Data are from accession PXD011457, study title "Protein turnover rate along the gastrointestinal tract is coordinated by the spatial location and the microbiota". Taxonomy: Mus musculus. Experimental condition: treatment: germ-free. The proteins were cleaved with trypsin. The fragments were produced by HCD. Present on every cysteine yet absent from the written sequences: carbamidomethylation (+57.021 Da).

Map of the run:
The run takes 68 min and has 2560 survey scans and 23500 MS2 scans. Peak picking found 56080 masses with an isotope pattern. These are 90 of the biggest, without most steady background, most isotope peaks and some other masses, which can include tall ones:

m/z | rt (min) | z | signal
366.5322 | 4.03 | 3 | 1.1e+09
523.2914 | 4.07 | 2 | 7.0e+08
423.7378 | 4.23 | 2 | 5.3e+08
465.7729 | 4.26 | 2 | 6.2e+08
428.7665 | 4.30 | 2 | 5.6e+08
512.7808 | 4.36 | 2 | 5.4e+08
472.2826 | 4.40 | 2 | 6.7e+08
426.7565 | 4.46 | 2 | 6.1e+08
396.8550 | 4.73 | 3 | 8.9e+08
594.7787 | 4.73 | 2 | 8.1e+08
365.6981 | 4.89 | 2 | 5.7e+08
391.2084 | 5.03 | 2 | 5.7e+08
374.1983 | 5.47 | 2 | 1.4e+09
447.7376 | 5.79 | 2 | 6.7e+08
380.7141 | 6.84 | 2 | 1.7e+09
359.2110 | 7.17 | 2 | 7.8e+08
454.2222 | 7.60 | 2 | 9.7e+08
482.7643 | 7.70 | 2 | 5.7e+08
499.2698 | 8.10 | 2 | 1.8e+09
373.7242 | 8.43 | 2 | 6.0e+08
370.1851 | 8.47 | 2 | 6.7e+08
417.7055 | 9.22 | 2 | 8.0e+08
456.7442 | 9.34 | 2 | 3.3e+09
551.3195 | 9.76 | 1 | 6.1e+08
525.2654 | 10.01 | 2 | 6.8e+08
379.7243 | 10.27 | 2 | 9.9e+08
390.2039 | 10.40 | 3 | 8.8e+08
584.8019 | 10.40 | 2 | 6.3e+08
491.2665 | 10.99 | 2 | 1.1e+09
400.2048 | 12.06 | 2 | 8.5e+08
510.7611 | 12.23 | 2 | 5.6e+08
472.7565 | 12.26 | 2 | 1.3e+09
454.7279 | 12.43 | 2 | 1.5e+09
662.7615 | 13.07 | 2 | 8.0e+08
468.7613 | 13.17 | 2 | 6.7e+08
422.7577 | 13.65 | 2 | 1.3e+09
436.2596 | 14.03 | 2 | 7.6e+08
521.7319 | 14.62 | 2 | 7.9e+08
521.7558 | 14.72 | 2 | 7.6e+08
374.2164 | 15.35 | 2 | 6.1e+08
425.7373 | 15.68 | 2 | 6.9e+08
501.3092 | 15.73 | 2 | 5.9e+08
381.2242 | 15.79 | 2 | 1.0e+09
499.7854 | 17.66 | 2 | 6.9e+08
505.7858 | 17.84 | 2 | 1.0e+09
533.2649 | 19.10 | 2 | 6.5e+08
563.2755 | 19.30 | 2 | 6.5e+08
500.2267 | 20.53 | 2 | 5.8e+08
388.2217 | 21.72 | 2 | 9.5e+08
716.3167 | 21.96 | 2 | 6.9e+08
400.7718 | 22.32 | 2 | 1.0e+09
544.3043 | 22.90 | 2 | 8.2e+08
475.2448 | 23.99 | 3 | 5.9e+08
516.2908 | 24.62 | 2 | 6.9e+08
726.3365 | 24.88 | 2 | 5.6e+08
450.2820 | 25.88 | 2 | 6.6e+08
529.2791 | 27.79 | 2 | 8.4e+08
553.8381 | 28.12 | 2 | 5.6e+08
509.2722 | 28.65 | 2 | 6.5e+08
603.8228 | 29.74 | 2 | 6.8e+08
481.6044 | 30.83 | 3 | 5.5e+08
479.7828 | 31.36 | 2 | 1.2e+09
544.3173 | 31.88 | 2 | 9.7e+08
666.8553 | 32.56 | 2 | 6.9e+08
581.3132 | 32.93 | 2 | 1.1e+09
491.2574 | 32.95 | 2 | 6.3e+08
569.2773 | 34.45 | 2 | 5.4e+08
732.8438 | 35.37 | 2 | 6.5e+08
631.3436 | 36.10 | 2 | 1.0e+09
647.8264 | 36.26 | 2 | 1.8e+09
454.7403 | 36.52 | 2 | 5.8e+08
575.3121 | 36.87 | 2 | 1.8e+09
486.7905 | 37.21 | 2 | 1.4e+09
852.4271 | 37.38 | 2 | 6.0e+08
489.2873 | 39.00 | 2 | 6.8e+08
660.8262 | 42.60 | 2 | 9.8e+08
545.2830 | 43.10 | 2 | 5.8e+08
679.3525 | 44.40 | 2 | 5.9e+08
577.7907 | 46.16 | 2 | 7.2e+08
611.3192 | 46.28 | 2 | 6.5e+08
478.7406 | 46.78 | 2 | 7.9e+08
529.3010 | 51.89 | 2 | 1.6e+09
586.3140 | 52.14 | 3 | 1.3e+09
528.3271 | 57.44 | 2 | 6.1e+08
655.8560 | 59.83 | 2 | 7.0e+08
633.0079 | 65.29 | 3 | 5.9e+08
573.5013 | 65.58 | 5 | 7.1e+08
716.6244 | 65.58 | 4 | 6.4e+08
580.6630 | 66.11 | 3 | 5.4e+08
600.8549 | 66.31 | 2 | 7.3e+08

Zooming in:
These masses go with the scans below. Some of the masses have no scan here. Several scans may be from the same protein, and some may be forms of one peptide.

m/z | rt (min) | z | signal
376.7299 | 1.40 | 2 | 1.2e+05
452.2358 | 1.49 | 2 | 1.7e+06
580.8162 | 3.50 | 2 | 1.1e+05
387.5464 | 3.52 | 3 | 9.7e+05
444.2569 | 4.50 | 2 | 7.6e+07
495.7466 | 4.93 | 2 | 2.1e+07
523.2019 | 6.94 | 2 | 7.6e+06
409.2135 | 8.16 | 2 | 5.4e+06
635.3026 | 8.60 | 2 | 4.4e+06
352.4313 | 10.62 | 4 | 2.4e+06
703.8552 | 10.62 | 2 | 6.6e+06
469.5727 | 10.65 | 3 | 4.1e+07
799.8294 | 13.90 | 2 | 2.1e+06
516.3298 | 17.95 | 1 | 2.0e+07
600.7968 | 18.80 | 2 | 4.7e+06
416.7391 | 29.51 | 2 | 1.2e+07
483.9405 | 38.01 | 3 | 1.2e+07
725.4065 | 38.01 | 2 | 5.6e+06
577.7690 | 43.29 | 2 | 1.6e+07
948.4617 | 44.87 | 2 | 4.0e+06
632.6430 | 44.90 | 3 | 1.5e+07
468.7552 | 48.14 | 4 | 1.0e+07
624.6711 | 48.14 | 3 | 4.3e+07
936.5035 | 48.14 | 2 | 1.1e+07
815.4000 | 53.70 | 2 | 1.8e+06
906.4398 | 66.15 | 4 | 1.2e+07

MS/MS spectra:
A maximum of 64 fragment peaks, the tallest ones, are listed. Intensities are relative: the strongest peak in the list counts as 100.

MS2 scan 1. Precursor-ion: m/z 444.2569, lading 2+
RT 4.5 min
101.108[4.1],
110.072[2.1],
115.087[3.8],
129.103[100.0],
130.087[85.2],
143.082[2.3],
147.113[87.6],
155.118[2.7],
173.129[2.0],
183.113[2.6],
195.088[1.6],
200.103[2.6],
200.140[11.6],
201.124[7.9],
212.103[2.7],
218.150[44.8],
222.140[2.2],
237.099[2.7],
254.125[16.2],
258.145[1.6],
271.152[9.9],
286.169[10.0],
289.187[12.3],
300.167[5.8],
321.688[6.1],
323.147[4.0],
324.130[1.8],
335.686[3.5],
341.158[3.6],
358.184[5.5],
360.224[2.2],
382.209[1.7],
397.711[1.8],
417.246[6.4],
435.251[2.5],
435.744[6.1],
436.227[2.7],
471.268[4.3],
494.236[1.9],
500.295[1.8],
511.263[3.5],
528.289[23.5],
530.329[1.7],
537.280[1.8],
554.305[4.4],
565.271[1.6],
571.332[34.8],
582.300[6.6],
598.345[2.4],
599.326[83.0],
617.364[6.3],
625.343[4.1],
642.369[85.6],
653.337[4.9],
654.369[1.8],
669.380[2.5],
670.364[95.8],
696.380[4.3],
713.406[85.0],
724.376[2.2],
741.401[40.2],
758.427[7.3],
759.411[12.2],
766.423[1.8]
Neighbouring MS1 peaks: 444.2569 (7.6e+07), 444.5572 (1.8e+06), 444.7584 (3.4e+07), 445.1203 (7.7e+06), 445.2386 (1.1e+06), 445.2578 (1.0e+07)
What each peak is:
| m/z | ion |
|---|---|
| 147.113 | y(1) +K |
| 218.150 | y(2) +A |
| 289.187 | y(3) +A |
| 360.224 | y(4) +A |
| 417.246 | y(5) +G |
| 530.329 | y(6) +I |
| 617.364 | y(7) +S |
| 271.152 | b(2) +NR |
| 358.184 | b(3) +S |
| 471.268 | b(4) +I |
| 528.289 | b(5) +G |
| 599.326 | b(6) +A |
| 300.167 | b(6)++ |
| 670.364 | b(7) +A |
| 335.686 | b(7)++ |
| 741.401 | b(8) +A |
| 129.103 | y(1)-H2O |
| 130.087 | y(1)-NH3 |
| 200.140 | y(2)-H2O |
| 201.124 | y(2)-NH3 |
| 254.125 | b(2)-NH3 |
| 341.158 | b(3)-NH3 |
| 511.263 | b(5)-NH3 |
| 582.300 | b(6)-NH3 |
| 653.337 | b(7)-NH3 |
| 724.376 | b(8)-NH3 |
| 500.295 | a(5) |
| 571.332 | a(6) |
| 642.369 | a(7) |
| 713.406 | a(8) |
| 435.251 | precursor-H2O++ |
| 435.744 | precursor-NH3++ |
| 115.087 | int AA-CO |
| 143.082 | int AA |
| 200.103 | int GAA |
| 258.145 | int SIG |
| 101.108 | K immonium |
ID: NRSIGAAAK (prob. 99%)

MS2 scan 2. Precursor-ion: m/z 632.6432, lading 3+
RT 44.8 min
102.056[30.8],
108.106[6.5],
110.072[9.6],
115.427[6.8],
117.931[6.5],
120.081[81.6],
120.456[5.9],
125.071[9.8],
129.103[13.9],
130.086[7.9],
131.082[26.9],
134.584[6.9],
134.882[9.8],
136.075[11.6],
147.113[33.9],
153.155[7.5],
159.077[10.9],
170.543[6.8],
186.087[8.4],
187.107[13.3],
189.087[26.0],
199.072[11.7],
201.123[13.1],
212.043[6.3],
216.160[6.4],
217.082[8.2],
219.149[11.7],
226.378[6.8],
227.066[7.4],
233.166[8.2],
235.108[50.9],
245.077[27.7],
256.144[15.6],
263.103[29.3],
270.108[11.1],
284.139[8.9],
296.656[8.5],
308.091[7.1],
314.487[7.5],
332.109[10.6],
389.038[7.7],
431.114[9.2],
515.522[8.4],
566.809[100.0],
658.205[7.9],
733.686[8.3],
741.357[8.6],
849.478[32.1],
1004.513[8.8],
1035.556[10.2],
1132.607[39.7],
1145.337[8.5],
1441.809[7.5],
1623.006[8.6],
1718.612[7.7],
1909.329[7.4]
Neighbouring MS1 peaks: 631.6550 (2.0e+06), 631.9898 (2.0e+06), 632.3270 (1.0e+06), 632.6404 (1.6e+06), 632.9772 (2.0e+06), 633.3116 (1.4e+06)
What each peak is:
| m/z | ion |
|---|---|
| 147.113 | y(1) +K |
| 849.478 | y(8) |
| 1035.556 | y(9) +W |
| 1132.607 | y(10) +P |
| 566.809 | y(10)++ |
| 159.077 | b(2) +AS |
| 129.103 | y(1)-H2O |
| 130.086 | y(1)-NH3 |
| 201.123 | y(2)-NH3 |
| 270.108 | b(3)-H2O |
| 131.082 | a(2) |
| 189.087 | int TS |
| 199.072 | int SE-H2O |
| 217.082 | int SE |
| 227.066 | int ED-H2O |
| 235.108 | int DF-CO |
| 245.077 | int ED |
| 256.144 | int PW-CO |
| 263.103 | int DF |
| 284.139 | int PW |
| 332.109 | int SED |
| 102.056 | E immonium |
| 120.081 | F immonium |
ID: ASEDFVDPWTVRTSSAK (prob. 90%)

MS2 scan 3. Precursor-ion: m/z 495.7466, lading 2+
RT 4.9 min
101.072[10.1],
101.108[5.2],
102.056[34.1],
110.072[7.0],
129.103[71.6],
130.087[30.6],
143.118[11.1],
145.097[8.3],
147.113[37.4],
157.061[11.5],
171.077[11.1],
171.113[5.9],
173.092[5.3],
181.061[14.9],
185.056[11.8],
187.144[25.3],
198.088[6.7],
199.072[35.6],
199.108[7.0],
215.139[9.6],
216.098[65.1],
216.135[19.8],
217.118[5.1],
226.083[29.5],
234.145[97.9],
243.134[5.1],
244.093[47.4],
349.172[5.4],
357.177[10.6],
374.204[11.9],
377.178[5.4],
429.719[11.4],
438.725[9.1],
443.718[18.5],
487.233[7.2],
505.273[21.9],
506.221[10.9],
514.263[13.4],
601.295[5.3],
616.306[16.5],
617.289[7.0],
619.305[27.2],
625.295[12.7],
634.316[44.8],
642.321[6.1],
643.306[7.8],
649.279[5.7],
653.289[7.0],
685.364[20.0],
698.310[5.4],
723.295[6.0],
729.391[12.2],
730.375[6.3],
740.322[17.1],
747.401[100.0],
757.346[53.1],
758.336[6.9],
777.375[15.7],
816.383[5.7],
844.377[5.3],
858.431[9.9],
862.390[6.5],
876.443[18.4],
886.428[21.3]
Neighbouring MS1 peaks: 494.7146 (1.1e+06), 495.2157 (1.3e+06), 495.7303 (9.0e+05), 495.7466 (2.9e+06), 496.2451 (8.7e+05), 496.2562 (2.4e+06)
What each peak is:
| m/z | ion |
|---|---|
| 147.113 | y(1) +K |
| 234.145 | y(2) +S |
| 349.172 | y(3) +D |
| 505.273 | y(4) +R |
| 634.316 | y(5) +E |
| 747.401 | y(6) +L |
| 374.204 | y(6)++ |
| 876.443 | y(7) +E |
| 438.725 | y(7)++ |
| 244.093 | b(2) +NE |
| 357.177 | b(3) +L |
| 642.321 | b(5) +ER |
| 757.346 | b(6) +D |
| 844.377 | b(7) +S |
| 129.103 | y(1)-H2O |
| 130.087 | y(1)-NH3 |
| 216.135 | y(2)-H2O |
| 217.118 | y(2)-NH3 |
| 616.306 | y(5)-H2O |
| 617.289 | y(5)-NH3 |
| 729.391 | y(6)-H2O |
| 730.375 | y(6)-NH3 |
| 858.431 | y(7)-H2O |
| 429.719 | y(7)-H2O++ |
| 226.083 | b(2)-H2O |
| 625.295 | b(5)-NH3 |
| 740.322 | b(6)-NH3 |
| 216.098 | a(2) |
| 816.383 | a(7) |
| 487.233 | precursor-NH3++ |
| 215.139 | int EL-CO |
| 243.134 | int EL |
| 514.263 | int LERD |
| 101.108 | K immonium |
| 102.056 | E immonium |
ID: NELERDSK (prob. 99%)

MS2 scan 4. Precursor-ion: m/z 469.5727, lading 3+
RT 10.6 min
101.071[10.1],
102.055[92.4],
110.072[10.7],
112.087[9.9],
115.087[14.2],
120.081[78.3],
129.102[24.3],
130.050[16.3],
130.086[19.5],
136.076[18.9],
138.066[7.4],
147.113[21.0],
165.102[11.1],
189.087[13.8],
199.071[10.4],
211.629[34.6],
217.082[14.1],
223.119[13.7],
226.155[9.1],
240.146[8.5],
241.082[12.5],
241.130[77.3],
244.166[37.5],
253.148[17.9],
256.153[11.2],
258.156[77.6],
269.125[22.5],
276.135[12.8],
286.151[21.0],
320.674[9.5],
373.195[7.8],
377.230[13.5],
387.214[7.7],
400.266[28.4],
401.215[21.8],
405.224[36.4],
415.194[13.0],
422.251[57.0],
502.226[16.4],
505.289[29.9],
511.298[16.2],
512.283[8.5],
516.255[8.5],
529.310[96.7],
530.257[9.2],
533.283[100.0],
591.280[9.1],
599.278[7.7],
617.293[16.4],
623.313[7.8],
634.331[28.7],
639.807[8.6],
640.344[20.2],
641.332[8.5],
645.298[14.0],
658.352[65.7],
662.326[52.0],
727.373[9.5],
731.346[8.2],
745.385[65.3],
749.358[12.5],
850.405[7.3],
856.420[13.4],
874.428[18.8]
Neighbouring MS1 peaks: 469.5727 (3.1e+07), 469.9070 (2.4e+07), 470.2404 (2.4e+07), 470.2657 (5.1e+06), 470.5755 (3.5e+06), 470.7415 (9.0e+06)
What each peak is:
| m/z | ion |
|---|---|
| 147.113 | y(1) +K |
| 244.166 | y(2) +P |
| 400.266 | y(3) +R |
| 529.310 | y(4) +E |
| 658.352 | y(5) +E |
| 745.385 | y(6) +S |
| 373.195 | y(6)++ |
| 874.428 | y(7) +E |
| 258.156 | b(2) +TR |
| 405.224 | b(3) +F |
| 533.283 | b(4) +Q |
| 662.326 | b(5) +E |
| 749.358 | b(6) +S |
| 129.102 | y(1)-H2O |
| 130.086 | y(1)-NH3 |
| 226.155 | y(2)-H2O |
| 511.298 | y(4)-H2O |
| 512.283 | y(4)-NH3 |
| 256.153 | y(4)-H2O++ |
| 640.344 | y(5)-H2O |
| 641.332 | y(5)-NH3 |
| 320.674 | y(5)-H2O++ |
| 727.373 | y(6)-H2O |
| 856.420 | y(7)-H2O |
| 240.146 | b(2)-H2O |
| 241.130 | b(2)-NH3 |
| 387.214 | b(3)-H2O |
| 516.255 | b(4)-NH3 |
| 645.298 | b(5)-NH3 |
| 731.346 | b(6)-H2O |
| 377.230 | a(3) |
| 505.289 | a(4) |
| 634.331 | a(5) |
| 189.087 | int ES-CO |
| 199.071 | int ES-H2O |
| 217.082 | int ES |
| 276.135 | int FQ |
| 286.151 | int ER |
| 415.194 | int EER |
| 502.226 | int SEER |
| 101.071 | Q immonium |
| 102.055 | E immonium |
| 112.087 | R-NH3 immonium |
| 120.081 | F immonium |
ID: TRFQESEERPK (prob. 99%)

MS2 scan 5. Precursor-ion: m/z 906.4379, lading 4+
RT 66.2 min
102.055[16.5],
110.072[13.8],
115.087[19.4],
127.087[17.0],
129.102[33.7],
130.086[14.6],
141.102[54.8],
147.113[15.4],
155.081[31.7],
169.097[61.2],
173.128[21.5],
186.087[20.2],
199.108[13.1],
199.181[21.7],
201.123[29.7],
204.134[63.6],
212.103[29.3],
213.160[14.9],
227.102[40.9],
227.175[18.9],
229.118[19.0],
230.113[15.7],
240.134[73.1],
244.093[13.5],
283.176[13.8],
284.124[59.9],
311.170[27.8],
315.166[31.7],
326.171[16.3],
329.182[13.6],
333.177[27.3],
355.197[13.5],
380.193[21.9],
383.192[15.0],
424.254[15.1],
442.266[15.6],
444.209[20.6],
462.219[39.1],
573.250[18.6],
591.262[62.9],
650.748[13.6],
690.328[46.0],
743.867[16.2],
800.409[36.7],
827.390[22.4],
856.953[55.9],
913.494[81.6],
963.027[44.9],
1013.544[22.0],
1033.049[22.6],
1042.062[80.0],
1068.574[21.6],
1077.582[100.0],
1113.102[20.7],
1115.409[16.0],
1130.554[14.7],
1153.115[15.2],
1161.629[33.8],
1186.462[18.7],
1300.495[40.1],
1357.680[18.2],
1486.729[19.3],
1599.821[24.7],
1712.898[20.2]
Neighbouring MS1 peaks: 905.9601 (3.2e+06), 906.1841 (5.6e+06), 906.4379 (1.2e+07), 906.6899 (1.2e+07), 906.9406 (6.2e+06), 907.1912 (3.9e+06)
What each peak is:
| m/z | ion |
|---|---|
| 147.113 | y(1) +K |
| 204.134 | y(2) +G |
| 333.177 | y(3) +E |
| 462.219 | y(4) +E |
| 591.262 | y(5) +E |
| 690.328 | y(6) +V |
| 827.390 | y(7) +H |
| 1130.554 | y(9) +RF |
| 1357.680 | y(11) +NL |
| 1486.729 | y(12) +E |
| 743.867 | y(12)++ |
| 1599.821 | y(13) +L |
| 800.409 | y(13)++ |
| 1712.898 | y(14) +L |
| 856.953 | y(14)++ |
| 913.494 | y(15)++ +I |
| 963.027 | y(16)++ +V |
| 1013.544 | y(17)++ +T |
| 1042.062 | y(18)++ +G |
| 1077.582 | y(19)++ +A |
| 1113.102 | y(20)++ +A |
| 1161.629 | y(21)++ +P |
| 129.102 | y(1)-H2O |
| 130.086 | y(1)-NH3 |
| 315.166 | y(3)-H2O |
| 444.209 | y(4)-H2O |
| 573.250 | y(5)-H2O |
| 1033.049 | y(18)-H2O++ |
| 1068.574 | y(19)-H2O++ |
| 1153.115 | y(21)-NH3++ |
| 127.087 | int GP-CO |
| 141.102 | int PA-CO |
| 155.081 | int GP |
| 169.097 | int PA |
| 173.128 | int TV-CO |
| 186.087 | int NA |
| 199.108 | int PE-CO |
| 199.181 | int IL-CO |
| 201.123 | int TV |
| 212.103 | int NP |
| 213.160 | int VI |
| 227.102 | int PE |
| 227.175 | int IL |
| 229.118 | int EV |
| 230.113 | int AGT |
| 240.134 | int PAA |
| 244.093 | int EN |
| 284.124 | int GPE |
| 326.171 | int PEV |
| 329.182 | int AGTV |
| 383.192 | int VGPE |
| 102.055 | E immonium |
| 110.072 | H immonium |
ID: CVGPEVENACANPAAGTVILLENLRFHVEEEGK (prob. 90%)

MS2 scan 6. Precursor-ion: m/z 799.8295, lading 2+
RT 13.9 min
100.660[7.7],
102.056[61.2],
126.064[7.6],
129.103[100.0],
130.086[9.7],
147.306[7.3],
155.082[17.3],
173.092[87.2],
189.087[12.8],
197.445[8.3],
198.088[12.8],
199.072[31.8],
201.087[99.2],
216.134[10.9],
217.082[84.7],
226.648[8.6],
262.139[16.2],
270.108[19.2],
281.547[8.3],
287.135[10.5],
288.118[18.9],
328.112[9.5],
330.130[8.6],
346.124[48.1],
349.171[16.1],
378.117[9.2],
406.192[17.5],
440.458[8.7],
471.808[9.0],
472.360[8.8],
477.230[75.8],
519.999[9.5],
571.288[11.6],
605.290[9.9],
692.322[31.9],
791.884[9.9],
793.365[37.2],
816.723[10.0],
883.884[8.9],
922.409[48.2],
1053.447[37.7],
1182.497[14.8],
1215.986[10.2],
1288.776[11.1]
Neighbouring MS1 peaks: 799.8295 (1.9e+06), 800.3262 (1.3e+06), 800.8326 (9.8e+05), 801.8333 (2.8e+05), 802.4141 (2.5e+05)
What each peak is:
| m/z | ion |
|---|---|
| 262.139 | y(2) +KD |
| 349.171 | y(3) +S |
| 406.192 | y(4) +G |
| 477.230 | y(5) +A |
| 605.290 | y(6) +Q |
| 692.322 | y(7) +S |
| 793.365 | y(8) +T |
| 922.409 | y(9) +E |
| 1053.447 | y(10) +M |
| 1182.497 | y(11) +E |
| 201.087 | b(2) +AE |
| 288.118 | b(3) +S |
| 270.108 | b(3)-H2O |
| 173.092 | a(2) |
| 189.087 | int TS |
| 199.072 | int ES-H2O |
| 216.134 | int SK |
| 217.082 | int ES |
| 287.135 | int SQA |
| 328.112 | int ESE-H2O |
| 346.124 | int ESE |
| 102.056 | E immonium |
ID: AESEEMETSQAGSKD (prob. 99%)

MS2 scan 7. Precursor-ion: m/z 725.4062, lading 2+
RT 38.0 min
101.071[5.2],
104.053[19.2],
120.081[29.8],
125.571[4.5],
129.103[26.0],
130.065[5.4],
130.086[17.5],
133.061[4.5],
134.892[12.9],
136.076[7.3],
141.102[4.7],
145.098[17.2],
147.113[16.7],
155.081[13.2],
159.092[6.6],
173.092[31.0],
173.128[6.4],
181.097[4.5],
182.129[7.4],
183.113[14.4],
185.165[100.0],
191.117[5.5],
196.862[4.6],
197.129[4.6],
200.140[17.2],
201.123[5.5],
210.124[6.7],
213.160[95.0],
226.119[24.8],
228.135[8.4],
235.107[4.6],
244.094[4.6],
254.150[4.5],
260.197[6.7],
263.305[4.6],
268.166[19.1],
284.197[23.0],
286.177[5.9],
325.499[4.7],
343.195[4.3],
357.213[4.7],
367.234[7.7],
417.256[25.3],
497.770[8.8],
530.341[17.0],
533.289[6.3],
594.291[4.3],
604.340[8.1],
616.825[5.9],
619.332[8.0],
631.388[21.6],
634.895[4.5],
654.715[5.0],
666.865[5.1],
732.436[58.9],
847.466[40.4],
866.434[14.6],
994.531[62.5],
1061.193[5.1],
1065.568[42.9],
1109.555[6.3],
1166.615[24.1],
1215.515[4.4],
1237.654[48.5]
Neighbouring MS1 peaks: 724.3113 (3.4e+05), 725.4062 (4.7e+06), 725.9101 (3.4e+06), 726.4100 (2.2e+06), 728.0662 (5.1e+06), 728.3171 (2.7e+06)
What each peak is:
| m/z | ion |
|---|---|
| 147.113 | y(1) +K |
| 417.256 | y(4) +GGR |
| 530.341 | y(5) +L |
| 631.388 | y(6) +T |
| 732.436 | y(7) +T |
| 847.466 | y(8) +D |
| 994.531 | y(9) +F |
| 497.770 | y(9)++ |
| 1065.568 | y(10) +A |
| 533.289 | y(10)++ |
| 1166.615 | y(11) +T |
| 1237.654 | y(12) +A |
| 619.332 | y(12)++ |
| 213.160 | b(2) +VL |
| 284.197 | b(3) +A |
| 129.103 | y(1)-H2O |
| 130.086 | y(1)-NH3 |
| 666.865 | y(13)-H2O++ |
| 367.234 | b(4)-H2O |
| 185.165 | a(2) |
| 145.098 | int AT-CO |
| 155.081 | int AT-H2O |
| 173.092 | int AT |
| 228.135 | int LGG |
| 268.166 | int LAT-H2O |
| 286.177 | int LAT |
| 357.213 | int LATA |
| 120.081 | F immonium |
ID: VLATAFDTTLGGRK (prob. 99%)

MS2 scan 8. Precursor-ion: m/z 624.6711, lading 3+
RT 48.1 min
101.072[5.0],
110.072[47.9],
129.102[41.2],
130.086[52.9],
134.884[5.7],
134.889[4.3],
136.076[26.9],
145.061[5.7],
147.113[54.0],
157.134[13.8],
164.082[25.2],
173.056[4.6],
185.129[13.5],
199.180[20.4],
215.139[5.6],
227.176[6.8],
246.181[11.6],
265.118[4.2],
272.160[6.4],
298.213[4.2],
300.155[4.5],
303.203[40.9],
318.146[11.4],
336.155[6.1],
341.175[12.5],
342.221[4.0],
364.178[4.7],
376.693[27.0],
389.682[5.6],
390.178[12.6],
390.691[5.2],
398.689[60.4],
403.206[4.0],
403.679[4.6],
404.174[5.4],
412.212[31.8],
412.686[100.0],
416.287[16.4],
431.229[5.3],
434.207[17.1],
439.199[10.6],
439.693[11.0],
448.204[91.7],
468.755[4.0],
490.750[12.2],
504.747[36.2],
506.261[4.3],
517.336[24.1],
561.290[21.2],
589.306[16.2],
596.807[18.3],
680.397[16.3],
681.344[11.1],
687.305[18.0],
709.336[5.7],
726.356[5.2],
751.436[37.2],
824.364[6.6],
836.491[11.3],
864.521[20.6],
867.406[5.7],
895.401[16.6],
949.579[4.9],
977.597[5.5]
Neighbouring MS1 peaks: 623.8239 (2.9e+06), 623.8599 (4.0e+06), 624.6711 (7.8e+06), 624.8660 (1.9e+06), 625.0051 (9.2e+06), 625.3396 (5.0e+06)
What each peak is:
| m/z | ion |
|---|---|
| 147.113 | y(1) +K |
| 246.181 | y(2) +V |
| 303.203 | y(3) +G |
| 416.287 | y(4) +L |
| 517.336 | y(5) +T |
| 680.397 | y(6) +Y |
| 751.436 | y(7) +A |
| 864.521 | y(8) +L |
| 977.597 | y(9) +L |
| 173.056 | b(2) +N[+0.9840]G |
| 687.305 | b(6) |
| 824.364 | b(7) +H |
| 412.686 | b(7)++ |
| 895.401 | b(8) +A |
| 448.204 | b(8)++ |
| 504.747 | b(9)++ +L |
| 561.290 | b(10)++ +L |
| 596.807 | b(11)++ +A |
| 129.102 | y(1)-H2O |
| 130.086 | y(1)-NH3 |
| 403.679 | b(7)-H2O++ |
| 404.174 | b(7)-NH3++ |
| 439.199 | b(8)-H2O++ |
| 439.693 | b(8)-NH3++ |
| 145.061 | a(2) |
| 867.406 | a(8) |
| 157.134 | int AL-CO |
| 185.129 | int AL |
| 199.180 | int LL-CO |
| 215.139 | int TL |
| 227.176 | int LL |
| 265.118 | int YT |
| 272.160 | int TLG |
| 298.213 | int ALL |
| 318.146 | int AYT-H2O |
| 336.155 | int AYT |
| 101.072 | Q immonium |
| 110.072 | H immonium |
| 136.076 | Y immonium |
ID: N[+0.9840]GQTREHALLAYTLGVK (prob. 95%)

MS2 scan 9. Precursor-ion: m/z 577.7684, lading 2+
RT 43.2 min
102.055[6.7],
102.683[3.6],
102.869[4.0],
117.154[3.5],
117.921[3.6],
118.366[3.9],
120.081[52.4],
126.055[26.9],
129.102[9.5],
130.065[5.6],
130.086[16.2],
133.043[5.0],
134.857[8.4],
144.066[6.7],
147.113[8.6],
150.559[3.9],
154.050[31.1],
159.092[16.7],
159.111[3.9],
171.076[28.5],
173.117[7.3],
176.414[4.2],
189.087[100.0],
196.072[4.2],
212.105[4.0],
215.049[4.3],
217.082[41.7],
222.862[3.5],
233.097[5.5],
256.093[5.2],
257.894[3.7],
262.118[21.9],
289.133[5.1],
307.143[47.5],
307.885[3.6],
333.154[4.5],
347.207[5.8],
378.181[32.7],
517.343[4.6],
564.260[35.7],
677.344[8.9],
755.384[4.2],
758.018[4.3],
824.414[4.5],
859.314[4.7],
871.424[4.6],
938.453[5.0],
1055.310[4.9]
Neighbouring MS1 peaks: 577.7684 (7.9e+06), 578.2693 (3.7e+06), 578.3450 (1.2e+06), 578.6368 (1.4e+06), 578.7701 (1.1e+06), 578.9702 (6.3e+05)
What each peak is:
| m/z | ion |
|---|---|
| 147.113 | y(1) +K |
| 307.143 | y(2) +C |
| 378.181 | y(3) +A |
| 564.260 | y(4) +W |
| 677.344 | y(5) +I |
| 824.414 | y(6) +F |
| 938.453 | y(8) +GG |
| 217.082 | b(2) +SE |
| 129.102 | y(1)-H2O |
| 130.086 | y(1)-NH3 |
| 289.133 | y(2)-H2O |
| 256.093 | b(3)-H2O |
| 189.087 | a(2) |
| 262.118 | int GGF |
| 102.055 | E immonium |
| 120.081 | F immonium |
| 133.043 | C(cam) immonium |
| 159.092 | W immonium |
ID: SEGGFIWACK (prob. 99%)

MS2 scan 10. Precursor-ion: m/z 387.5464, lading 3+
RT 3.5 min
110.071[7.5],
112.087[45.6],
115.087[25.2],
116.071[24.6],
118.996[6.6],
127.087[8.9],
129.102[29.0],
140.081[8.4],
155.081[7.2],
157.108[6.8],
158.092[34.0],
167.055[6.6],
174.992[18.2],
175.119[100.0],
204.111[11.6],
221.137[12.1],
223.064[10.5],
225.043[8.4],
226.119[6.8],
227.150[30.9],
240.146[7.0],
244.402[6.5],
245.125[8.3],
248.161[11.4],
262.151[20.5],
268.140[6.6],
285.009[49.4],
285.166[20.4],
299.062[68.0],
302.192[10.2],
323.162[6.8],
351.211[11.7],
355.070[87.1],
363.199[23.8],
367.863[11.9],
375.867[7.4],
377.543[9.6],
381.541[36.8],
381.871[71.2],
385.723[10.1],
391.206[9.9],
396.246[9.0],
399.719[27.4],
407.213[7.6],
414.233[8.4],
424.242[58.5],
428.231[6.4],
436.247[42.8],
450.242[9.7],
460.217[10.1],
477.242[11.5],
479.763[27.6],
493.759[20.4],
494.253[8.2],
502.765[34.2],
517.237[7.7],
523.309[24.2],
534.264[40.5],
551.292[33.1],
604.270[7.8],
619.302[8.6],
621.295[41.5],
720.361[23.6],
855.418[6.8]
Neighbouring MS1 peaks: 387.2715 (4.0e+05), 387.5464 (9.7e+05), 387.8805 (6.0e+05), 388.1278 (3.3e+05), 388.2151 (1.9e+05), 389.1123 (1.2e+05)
What each peak is:
| m/z | ion |
|---|---|
| 175.119 | y(1) +R |
| 262.151 | y(2) +S |
| 363.199 | y(3) +T |
| 477.242 | y(4) +N |
| 534.264 | y(5) +G |
| 621.295 | y(6) +S |
| 720.361 | y(7) +V |
| 502.765 | y(9)++ +QR |
| 285.166 | b(2) +RQ |
| 221.137 | b(3)++ +R |
| 399.719 | b(7)++ |
| 450.242 | b(8)++ +T |
| 493.759 | b(9)++ +S |
| 157.108 | y(1)-H2O |
| 158.092 | y(1)-NH3 |
| 245.125 | y(2)-NH3 |
| 460.217 | y(4)-NH3 |
| 517.237 | y(5)-NH3 |
| 604.270 | y(6)-NH3 |
| 494.253 | y(9)-NH3++ |
| 268.140 | b(2)-NH3 |
| 424.242 | b(3)-NH3 |
| 523.309 | b(4)-NH3 |
| 391.206 | b(7)-NH3++ |
| 381.541 | precursor-H2O+++ |
| 381.871 | precursor-NH3+++ |
| 112.087 | R-NH3 immonium |
ID: RQRVSGNTSR (prob. 99%)

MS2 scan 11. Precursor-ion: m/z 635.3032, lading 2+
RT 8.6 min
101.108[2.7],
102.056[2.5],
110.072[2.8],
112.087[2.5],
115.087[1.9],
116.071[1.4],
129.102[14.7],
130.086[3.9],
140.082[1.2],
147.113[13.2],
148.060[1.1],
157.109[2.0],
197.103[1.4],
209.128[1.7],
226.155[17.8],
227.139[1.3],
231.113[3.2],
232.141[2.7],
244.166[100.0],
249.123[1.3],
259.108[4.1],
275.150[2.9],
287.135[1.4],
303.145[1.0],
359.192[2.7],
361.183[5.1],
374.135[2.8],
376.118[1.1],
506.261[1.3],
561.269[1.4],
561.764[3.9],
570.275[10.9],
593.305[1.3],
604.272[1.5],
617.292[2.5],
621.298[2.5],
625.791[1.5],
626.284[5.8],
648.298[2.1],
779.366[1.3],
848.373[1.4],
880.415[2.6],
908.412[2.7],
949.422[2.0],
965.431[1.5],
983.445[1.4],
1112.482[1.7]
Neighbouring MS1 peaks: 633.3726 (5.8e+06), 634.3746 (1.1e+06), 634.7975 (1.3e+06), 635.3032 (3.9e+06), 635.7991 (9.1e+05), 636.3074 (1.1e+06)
What each peak is:
| m/z | ion |
|---|---|
| 148.060 | y(1) +E |
| 361.183 | y(3) +GR |
| 648.298 | y(6) +GTE |
| 848.373 | y(8) +AE |
| 949.422 | y(9) +T |
| 1112.482 | y(10) +Y |
| 621.298 | b(5) |
| 779.366 | b(7) +GT |
| 908.412 | b(8) +E |
| 965.431 | b(9) +G |
| 561.269 | b(10)++ +R |
| 287.135 | y(2)-NH3 |
| 303.145 | b(2)-NH3 |
| 604.272 | b(5)-NH3 |
| 593.305 | a(5) |
| 880.415 | a(8) |
| 625.791 | precursor-H2O++ |
| 626.284 | precursor-NH3++ |
| 102.056 | E immonium |
| 112.087 | R-NH3 immonium |
ID: RYTAEGTEGRE picked at isotope +1 (prob. 90%)

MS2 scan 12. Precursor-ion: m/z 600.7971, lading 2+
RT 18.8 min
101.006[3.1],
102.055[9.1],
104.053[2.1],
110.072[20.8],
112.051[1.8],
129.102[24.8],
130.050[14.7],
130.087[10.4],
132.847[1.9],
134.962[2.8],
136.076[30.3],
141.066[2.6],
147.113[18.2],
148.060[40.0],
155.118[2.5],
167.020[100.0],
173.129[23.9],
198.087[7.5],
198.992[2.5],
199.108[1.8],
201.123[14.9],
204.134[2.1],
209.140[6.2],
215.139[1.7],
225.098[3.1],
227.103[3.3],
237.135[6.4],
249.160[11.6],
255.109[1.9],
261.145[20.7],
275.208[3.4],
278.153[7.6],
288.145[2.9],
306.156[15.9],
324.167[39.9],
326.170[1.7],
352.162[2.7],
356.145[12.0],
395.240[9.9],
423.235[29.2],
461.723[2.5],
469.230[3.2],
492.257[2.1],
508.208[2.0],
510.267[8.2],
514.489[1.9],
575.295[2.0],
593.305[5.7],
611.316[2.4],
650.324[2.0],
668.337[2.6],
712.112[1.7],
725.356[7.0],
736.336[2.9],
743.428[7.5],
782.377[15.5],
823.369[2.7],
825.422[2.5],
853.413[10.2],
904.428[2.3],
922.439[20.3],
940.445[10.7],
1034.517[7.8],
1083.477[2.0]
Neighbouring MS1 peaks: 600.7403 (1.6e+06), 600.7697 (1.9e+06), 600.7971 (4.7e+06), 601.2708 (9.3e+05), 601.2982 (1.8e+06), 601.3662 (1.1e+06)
What each peak is:
| m/z | ion |
|---|---|
| 148.060 | y(1) +E |
| 261.145 | y(2) +L |
| 324.167 | b(3) +VSH |
| 423.235 | b(4) +V |
| 510.267 | b(5) +S |
| 611.316 | b(6) +T |
| 668.337 | b(7) +G |
| 725.356 | b(8) +G |
| 782.377 | b(9) +G |
| 853.413 | b(10) +A |
| 940.445 | b(11) +S |
| 130.050 | y(1)-H2O |
| 492.257 | b(5)-H2O |
| 593.305 | b(6)-H2O |
| 650.324 | b(7)-H2O |
| 922.439 | b(11)-H2O |
| 461.723 | b(11)-H2O++ |
| 395.240 | a(4) |
| 825.422 | a(10) |
| 173.129 | int SL-CO |
| 201.123 | int SL |
| 209.140 | int HV-CO |
| 225.098 | int SH |
| 237.135 | int HV |
| 102.055 | E immonium |
| 110.072 | H immonium |
ID: VSHVSTGGGASLE (prob. 99%)

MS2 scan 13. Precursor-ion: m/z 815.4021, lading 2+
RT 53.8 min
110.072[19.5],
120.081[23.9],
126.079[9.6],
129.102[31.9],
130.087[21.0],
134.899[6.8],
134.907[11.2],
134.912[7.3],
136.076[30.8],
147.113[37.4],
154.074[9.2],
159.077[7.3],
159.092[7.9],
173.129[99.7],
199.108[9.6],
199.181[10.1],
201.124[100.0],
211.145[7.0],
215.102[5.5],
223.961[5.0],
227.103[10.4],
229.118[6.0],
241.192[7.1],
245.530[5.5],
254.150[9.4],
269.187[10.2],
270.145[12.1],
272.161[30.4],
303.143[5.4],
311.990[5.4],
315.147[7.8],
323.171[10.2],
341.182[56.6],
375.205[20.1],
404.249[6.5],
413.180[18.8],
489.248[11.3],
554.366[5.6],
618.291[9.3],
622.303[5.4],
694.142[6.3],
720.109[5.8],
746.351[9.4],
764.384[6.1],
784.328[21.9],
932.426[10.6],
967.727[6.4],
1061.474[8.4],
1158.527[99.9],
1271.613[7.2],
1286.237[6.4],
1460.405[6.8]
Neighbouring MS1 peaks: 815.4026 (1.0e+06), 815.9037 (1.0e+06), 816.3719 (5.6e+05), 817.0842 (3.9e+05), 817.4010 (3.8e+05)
What each peak is:
| m/z | ion |
|---|---|
| 147.113 | y(1) +K |
| 375.205 | y(3) +PM |
| 489.248 | y(4) +N |
| 618.291 | y(5) +E |
| 746.351 | y(6) +Q |
| 932.426 | y(7) +W |
| 1061.474 | y(8) +E |
| 1158.527 | y(9) +P |
| 1271.613 | y(10) +L |
| 201.124 | b(2) +SL |
| 272.161 | b(3) +A |
| 129.102 | y(1)-H2O |
| 130.087 | y(1)-NH3 |
| 254.150 | b(3)-H2O |
| 341.182 | b(4)-H2O |
| 173.129 | a(2) |
| 159.077 | int AS |
| 199.108 | int PE-CO |
| 211.145 | int LP |
| 227.103 | int PE |
| 315.147 | int WQ |
| 413.180 | int PEW |
| 784.328 | int PEWQEN |
| 159.092 | W immonium |
ID: SLASLPEWQENPMK (prob. 99%)

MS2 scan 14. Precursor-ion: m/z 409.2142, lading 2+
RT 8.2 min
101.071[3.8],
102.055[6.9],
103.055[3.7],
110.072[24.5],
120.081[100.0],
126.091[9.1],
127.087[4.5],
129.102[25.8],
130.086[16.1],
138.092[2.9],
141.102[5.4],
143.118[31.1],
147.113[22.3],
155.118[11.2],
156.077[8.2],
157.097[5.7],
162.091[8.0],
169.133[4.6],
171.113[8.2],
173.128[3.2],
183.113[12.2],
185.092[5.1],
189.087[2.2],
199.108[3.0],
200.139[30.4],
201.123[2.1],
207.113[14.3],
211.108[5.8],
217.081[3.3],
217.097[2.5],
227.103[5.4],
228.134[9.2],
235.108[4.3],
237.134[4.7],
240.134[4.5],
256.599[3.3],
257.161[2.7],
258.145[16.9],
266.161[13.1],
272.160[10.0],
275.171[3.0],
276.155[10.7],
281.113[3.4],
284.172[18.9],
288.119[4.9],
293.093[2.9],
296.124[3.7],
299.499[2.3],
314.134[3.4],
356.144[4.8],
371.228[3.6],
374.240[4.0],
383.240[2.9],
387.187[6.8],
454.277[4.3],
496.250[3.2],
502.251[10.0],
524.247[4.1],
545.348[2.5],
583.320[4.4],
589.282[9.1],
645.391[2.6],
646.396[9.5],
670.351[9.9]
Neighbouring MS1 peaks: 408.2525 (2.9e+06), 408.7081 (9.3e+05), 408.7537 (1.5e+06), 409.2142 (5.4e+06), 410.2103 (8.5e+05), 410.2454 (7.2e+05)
What each peak is:
| m/z | ion |
|---|---|
| 147.113 | y(1) +K |
| 284.172 | y(2) +H |
| 383.240 | y(3) +V |
| 454.277 | y(4) +A |
| 583.320 | y(5) +E |
| 670.351 | y(6) +S |
| 235.108 | b(2) +FS |
| 129.102 | y(1)-H2O |
| 130.086 | y(1)-NH3 |
| 266.161 | y(2)-H2O |
| 217.097 | b(2)-H2O |
| 207.113 | a(2) |
| 288.119 | int SEA |
| 387.187 | int SEAV |
| 102.055 | E immonium |
| 110.072 | H immonium |
| 120.081 | F immonium |
ID: FSEAVHK (prob. 99%)

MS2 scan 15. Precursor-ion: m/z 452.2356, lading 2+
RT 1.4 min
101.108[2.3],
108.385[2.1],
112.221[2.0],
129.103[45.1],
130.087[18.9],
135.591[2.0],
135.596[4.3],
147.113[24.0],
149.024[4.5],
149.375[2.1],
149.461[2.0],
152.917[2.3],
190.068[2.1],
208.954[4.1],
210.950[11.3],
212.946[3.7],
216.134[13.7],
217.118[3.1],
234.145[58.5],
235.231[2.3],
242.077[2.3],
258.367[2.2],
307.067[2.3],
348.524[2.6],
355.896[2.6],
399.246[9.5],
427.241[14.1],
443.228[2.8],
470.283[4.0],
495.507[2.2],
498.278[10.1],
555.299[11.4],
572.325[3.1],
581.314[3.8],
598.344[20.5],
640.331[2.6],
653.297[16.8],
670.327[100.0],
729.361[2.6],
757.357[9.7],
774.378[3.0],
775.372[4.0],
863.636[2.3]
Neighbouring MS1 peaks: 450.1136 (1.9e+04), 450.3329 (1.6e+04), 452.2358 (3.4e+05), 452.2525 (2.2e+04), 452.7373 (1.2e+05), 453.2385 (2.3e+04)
What each peak is:
| m/z | ion |
|---|---|
| 147.113 | y(1) +K |
| 234.145 | y(2) +S |
| 427.241 | b(4) |
| 498.278 | b(5) +A |
| 555.299 | b(6) +G |
| 670.327 | b(7) +D |
| 757.357 | b(8) +S |
| 129.103 | y(1)-H2O |
| 130.087 | y(1)-NH3 |
| 216.134 | y(2)-H2O |
| 217.118 | y(2)-NH3 |
| 653.297 | b(7)-NH3 |
| 399.246 | a(4) |
| 470.283 | a(5) |
| 729.361 | a(8) |
| 443.228 | precursor-H2O++ |
| 101.108 | K immonium |
ID: RGNVAGDSK (prob. 99%)

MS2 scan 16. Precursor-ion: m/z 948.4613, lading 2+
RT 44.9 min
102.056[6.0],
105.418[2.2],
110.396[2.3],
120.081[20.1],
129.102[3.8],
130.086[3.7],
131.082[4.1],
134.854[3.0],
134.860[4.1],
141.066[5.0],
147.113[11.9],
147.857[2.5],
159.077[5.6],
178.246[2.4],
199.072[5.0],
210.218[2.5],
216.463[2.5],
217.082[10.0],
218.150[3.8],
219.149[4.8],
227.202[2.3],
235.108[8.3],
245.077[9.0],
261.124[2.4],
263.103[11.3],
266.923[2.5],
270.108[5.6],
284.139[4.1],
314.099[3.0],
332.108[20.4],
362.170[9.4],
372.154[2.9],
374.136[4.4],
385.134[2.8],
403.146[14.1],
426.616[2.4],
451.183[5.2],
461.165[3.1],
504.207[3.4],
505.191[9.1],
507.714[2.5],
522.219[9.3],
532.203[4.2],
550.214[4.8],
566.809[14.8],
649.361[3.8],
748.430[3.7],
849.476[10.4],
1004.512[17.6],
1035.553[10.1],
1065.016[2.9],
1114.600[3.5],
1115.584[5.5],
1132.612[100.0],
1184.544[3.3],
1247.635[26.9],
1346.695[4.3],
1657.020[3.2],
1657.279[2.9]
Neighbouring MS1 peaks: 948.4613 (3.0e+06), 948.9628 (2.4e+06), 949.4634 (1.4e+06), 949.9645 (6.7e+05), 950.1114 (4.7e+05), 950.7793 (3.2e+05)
The same neutral mass as scan 2, in a different charge state and at about the same time. Shared peaks include scan 2's b(2), y(1), y(8), y(9), y(10) and y(10)++.
What each peak is:
| m/z | ion |
|---|---|
| 147.113 | y(1) +K |
| 218.150 | y(2) +A |
| 649.361 | y(6) |
| 748.430 | y(7) +V |
| 849.476 | y(8) +T |
| 1035.553 | y(9) +W |
| 1132.612 | y(10) +P |
| 566.809 | y(10)++ |
| 1247.635 | y(11) +D |
| 1346.695 | y(12) +V |
| 159.077 | b(2) +AS |
| 403.146 | b(4) +ED |
| 550.214 | b(5) +F |
| 129.102 | y(1)-H2O |
| 130.086 | y(1)-NH3 |
| 1114.600 | y(10)-H2O |
| 1115.584 | y(10)-NH3 |
| 141.066 | b(2)-H2O |
| 270.108 | b(3)-H2O |
| 385.134 | b(4)-H2O |
| 532.203 | b(5)-H2O |
| 131.082 | a(2) |
| 522.219 | a(5) |
| 199.072 | int SE-H2O |
| 217.082 | int SE |
| 235.108 | int DF-CO |
| 245.077 | int ED |
| 263.103 | int DF |
| 284.139 | int PW |
| 314.099 | int SED-H2O |
| 332.108 | int SED |
| 362.170 | int DFV |
| 102.056 | E immonium |
| 120.081 | F immonium |
ID: ASEDFVDPWTVRTSSAK (prob. 99%)

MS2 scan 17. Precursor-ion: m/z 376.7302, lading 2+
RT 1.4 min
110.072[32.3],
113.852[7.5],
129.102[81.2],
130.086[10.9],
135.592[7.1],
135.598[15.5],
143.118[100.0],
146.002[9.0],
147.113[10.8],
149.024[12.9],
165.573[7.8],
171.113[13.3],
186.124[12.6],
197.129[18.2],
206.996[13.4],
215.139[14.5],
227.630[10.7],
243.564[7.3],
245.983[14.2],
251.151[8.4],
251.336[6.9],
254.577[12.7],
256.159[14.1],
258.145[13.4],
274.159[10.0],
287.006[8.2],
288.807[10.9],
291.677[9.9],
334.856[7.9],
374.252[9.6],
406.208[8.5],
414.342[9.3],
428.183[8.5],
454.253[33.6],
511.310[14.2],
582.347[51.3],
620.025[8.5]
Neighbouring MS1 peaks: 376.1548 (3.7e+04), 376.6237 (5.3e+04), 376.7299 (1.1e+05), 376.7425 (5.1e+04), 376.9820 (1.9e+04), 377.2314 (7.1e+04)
What each peak is:
| m/z | ion |
|---|---|
| 147.113 | y(1) +K |
| 374.252 | y(3) +RA |
| 511.310 | y(4) +H |
| 256.159 | y(4)++ |
| 582.347 | y(5) +A |
| 291.677 | y(5)++ |
| 171.113 | b(2) +GL |
| 129.102 | y(1)-H2O |
| 130.086 | y(1)-NH3 |
| 143.118 | a(2) |
| 110.072 | H immonium |
ID: GLAHRAK (prob. 90%)

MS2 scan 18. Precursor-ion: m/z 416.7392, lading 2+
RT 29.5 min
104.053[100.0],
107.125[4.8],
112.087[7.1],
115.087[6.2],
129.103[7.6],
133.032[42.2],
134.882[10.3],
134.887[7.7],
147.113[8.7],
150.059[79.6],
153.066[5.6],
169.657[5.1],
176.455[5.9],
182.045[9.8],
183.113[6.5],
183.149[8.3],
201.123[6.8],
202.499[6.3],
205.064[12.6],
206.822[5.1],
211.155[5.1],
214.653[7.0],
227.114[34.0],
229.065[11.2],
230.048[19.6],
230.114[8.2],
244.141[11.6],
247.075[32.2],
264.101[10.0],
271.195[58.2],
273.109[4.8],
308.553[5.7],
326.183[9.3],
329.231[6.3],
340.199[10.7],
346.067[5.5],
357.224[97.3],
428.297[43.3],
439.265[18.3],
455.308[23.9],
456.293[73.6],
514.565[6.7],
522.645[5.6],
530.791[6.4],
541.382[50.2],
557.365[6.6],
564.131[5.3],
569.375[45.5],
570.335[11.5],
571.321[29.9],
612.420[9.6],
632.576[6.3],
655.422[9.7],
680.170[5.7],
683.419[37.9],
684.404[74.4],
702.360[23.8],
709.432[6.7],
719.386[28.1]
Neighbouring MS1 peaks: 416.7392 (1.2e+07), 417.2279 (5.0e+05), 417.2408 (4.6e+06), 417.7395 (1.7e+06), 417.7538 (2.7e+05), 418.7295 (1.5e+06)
What each peak is:
| m/z | ion |
|---|---|
| 150.059 | y(1) +M |
| 264.101 | y(2) +N |
| 719.386 | y(6) |
| 201.123 | b(2) +LS |
| 357.224 | b(3) +R |
| 456.293 | b(4) +V |
| 569.375 | b(5) +I |
| 683.419 | b(6) +N |
| 247.075 | y(2)-NH3 |
| 702.360 | y(6)-NH3 |
| 183.113 | b(2)-H2O |
| 340.199 | b(3)-NH3 |
| 439.265 | b(4)-NH3 |
| 329.231 | a(3) |
| 428.297 | a(4) |
| 541.382 | a(5) |
| 655.422 | a(6) |
| 244.141 | int SR |
| 104.053 | M immonium |
| 112.087 | R-NH3 immonium |
ID: LSRVINM (prob. 99%)

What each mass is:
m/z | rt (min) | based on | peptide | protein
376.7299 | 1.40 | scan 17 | GLAHRAK | Idh1
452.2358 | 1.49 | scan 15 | RGNVAGDSK | Eef1a1
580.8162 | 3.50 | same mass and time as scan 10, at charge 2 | RQRVSGNTSR | Hnrnpc
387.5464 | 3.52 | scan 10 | RQRVSGNTSR | Hnrnpc
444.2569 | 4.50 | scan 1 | NRSIGAAAK | Hspa4
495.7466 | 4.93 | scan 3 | NELERDSK | Snx12
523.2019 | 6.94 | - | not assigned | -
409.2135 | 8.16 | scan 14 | FSEAVHK | Tcaf3
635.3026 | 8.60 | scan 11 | RYTAEGTEGRE picked at isotope +1 | Tcaf3
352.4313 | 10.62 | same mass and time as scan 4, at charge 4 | TRFQESEERPK | Hspa4
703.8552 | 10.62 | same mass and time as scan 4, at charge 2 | TRFQESEERPK | Hspa4
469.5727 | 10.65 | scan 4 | TRFQESEERPK | Hspa4
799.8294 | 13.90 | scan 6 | AESEEMETSQAGSKD | Hspa4
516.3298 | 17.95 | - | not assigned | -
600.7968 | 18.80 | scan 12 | VSHVSTGGGASLE | Pgk1 (or a close relative)
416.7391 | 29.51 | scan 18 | LSRVINM | Psmd6
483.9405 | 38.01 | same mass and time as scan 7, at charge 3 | VLATAFDTTLGGRK | Hspa4
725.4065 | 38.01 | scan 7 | VLATAFDTTLGGRK | Hspa4
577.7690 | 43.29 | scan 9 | SEGGFIWACK | Idh1
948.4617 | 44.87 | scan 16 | ASEDFVDPWTVRTSSAK | Wars1
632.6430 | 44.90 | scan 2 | ASEDFVDPWTVRTSSAK | Wars1
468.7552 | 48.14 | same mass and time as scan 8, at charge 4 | N[+0.9840]GQTREHALLAYTLGVK | Eef1a1 (or a close relative)
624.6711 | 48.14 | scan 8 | N[+0.9840]GQTREHALLAYTLGVK | Eef1a1 (or a close relative)
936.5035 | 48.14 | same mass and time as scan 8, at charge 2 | N[+0.9840]GQTREHALLAYTLGVK | Eef1a1 (or a close relative)
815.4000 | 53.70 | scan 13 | SLASLPEWQENPMK | Tcaf3
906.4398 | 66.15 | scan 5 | CVGPEVENACANPAAGTVILLENLRFHVEEEGK | Pgk1

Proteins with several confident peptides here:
- Scans 1, 4, 6 and 7: 4 peptides of Heat shock 70 kDa protein 4 (Hspa4, Q61316). These scans cover residues 45-53, 222-235, 546-560 and 688-698 of its 841 residues.
- Scans 5 and 12: 2 peptides of Phosphoglycerate kinase 1 (Pgk1, P09411). These scans cover residues 99-131 and 389-401 of its 417 residues. 1 of the peptides could also come from a close relative.
- Scans 8 and 15: 2 peptides of Elongation factor 1-alpha 1 (Eef1a1, P10126). These scans cover residues 130-146 and 322-330 of its 462 residues. 1 of the peptides could also come from a close relative.
- Scans 9 and 17: 2 peptides of Isocitrate dehydrogenase [NADP] cytoplasmic (Idh1, O88844). These scans cover residues 261-270 and 339-345 of its 414 residues.
- Scans 11, 13 and 14: 3 peptides of TRPM8 channel-associated factor 3 (Tcaf3, Q6QR59). These scans cover residues 864-870 and 890-914 of its 914 residues.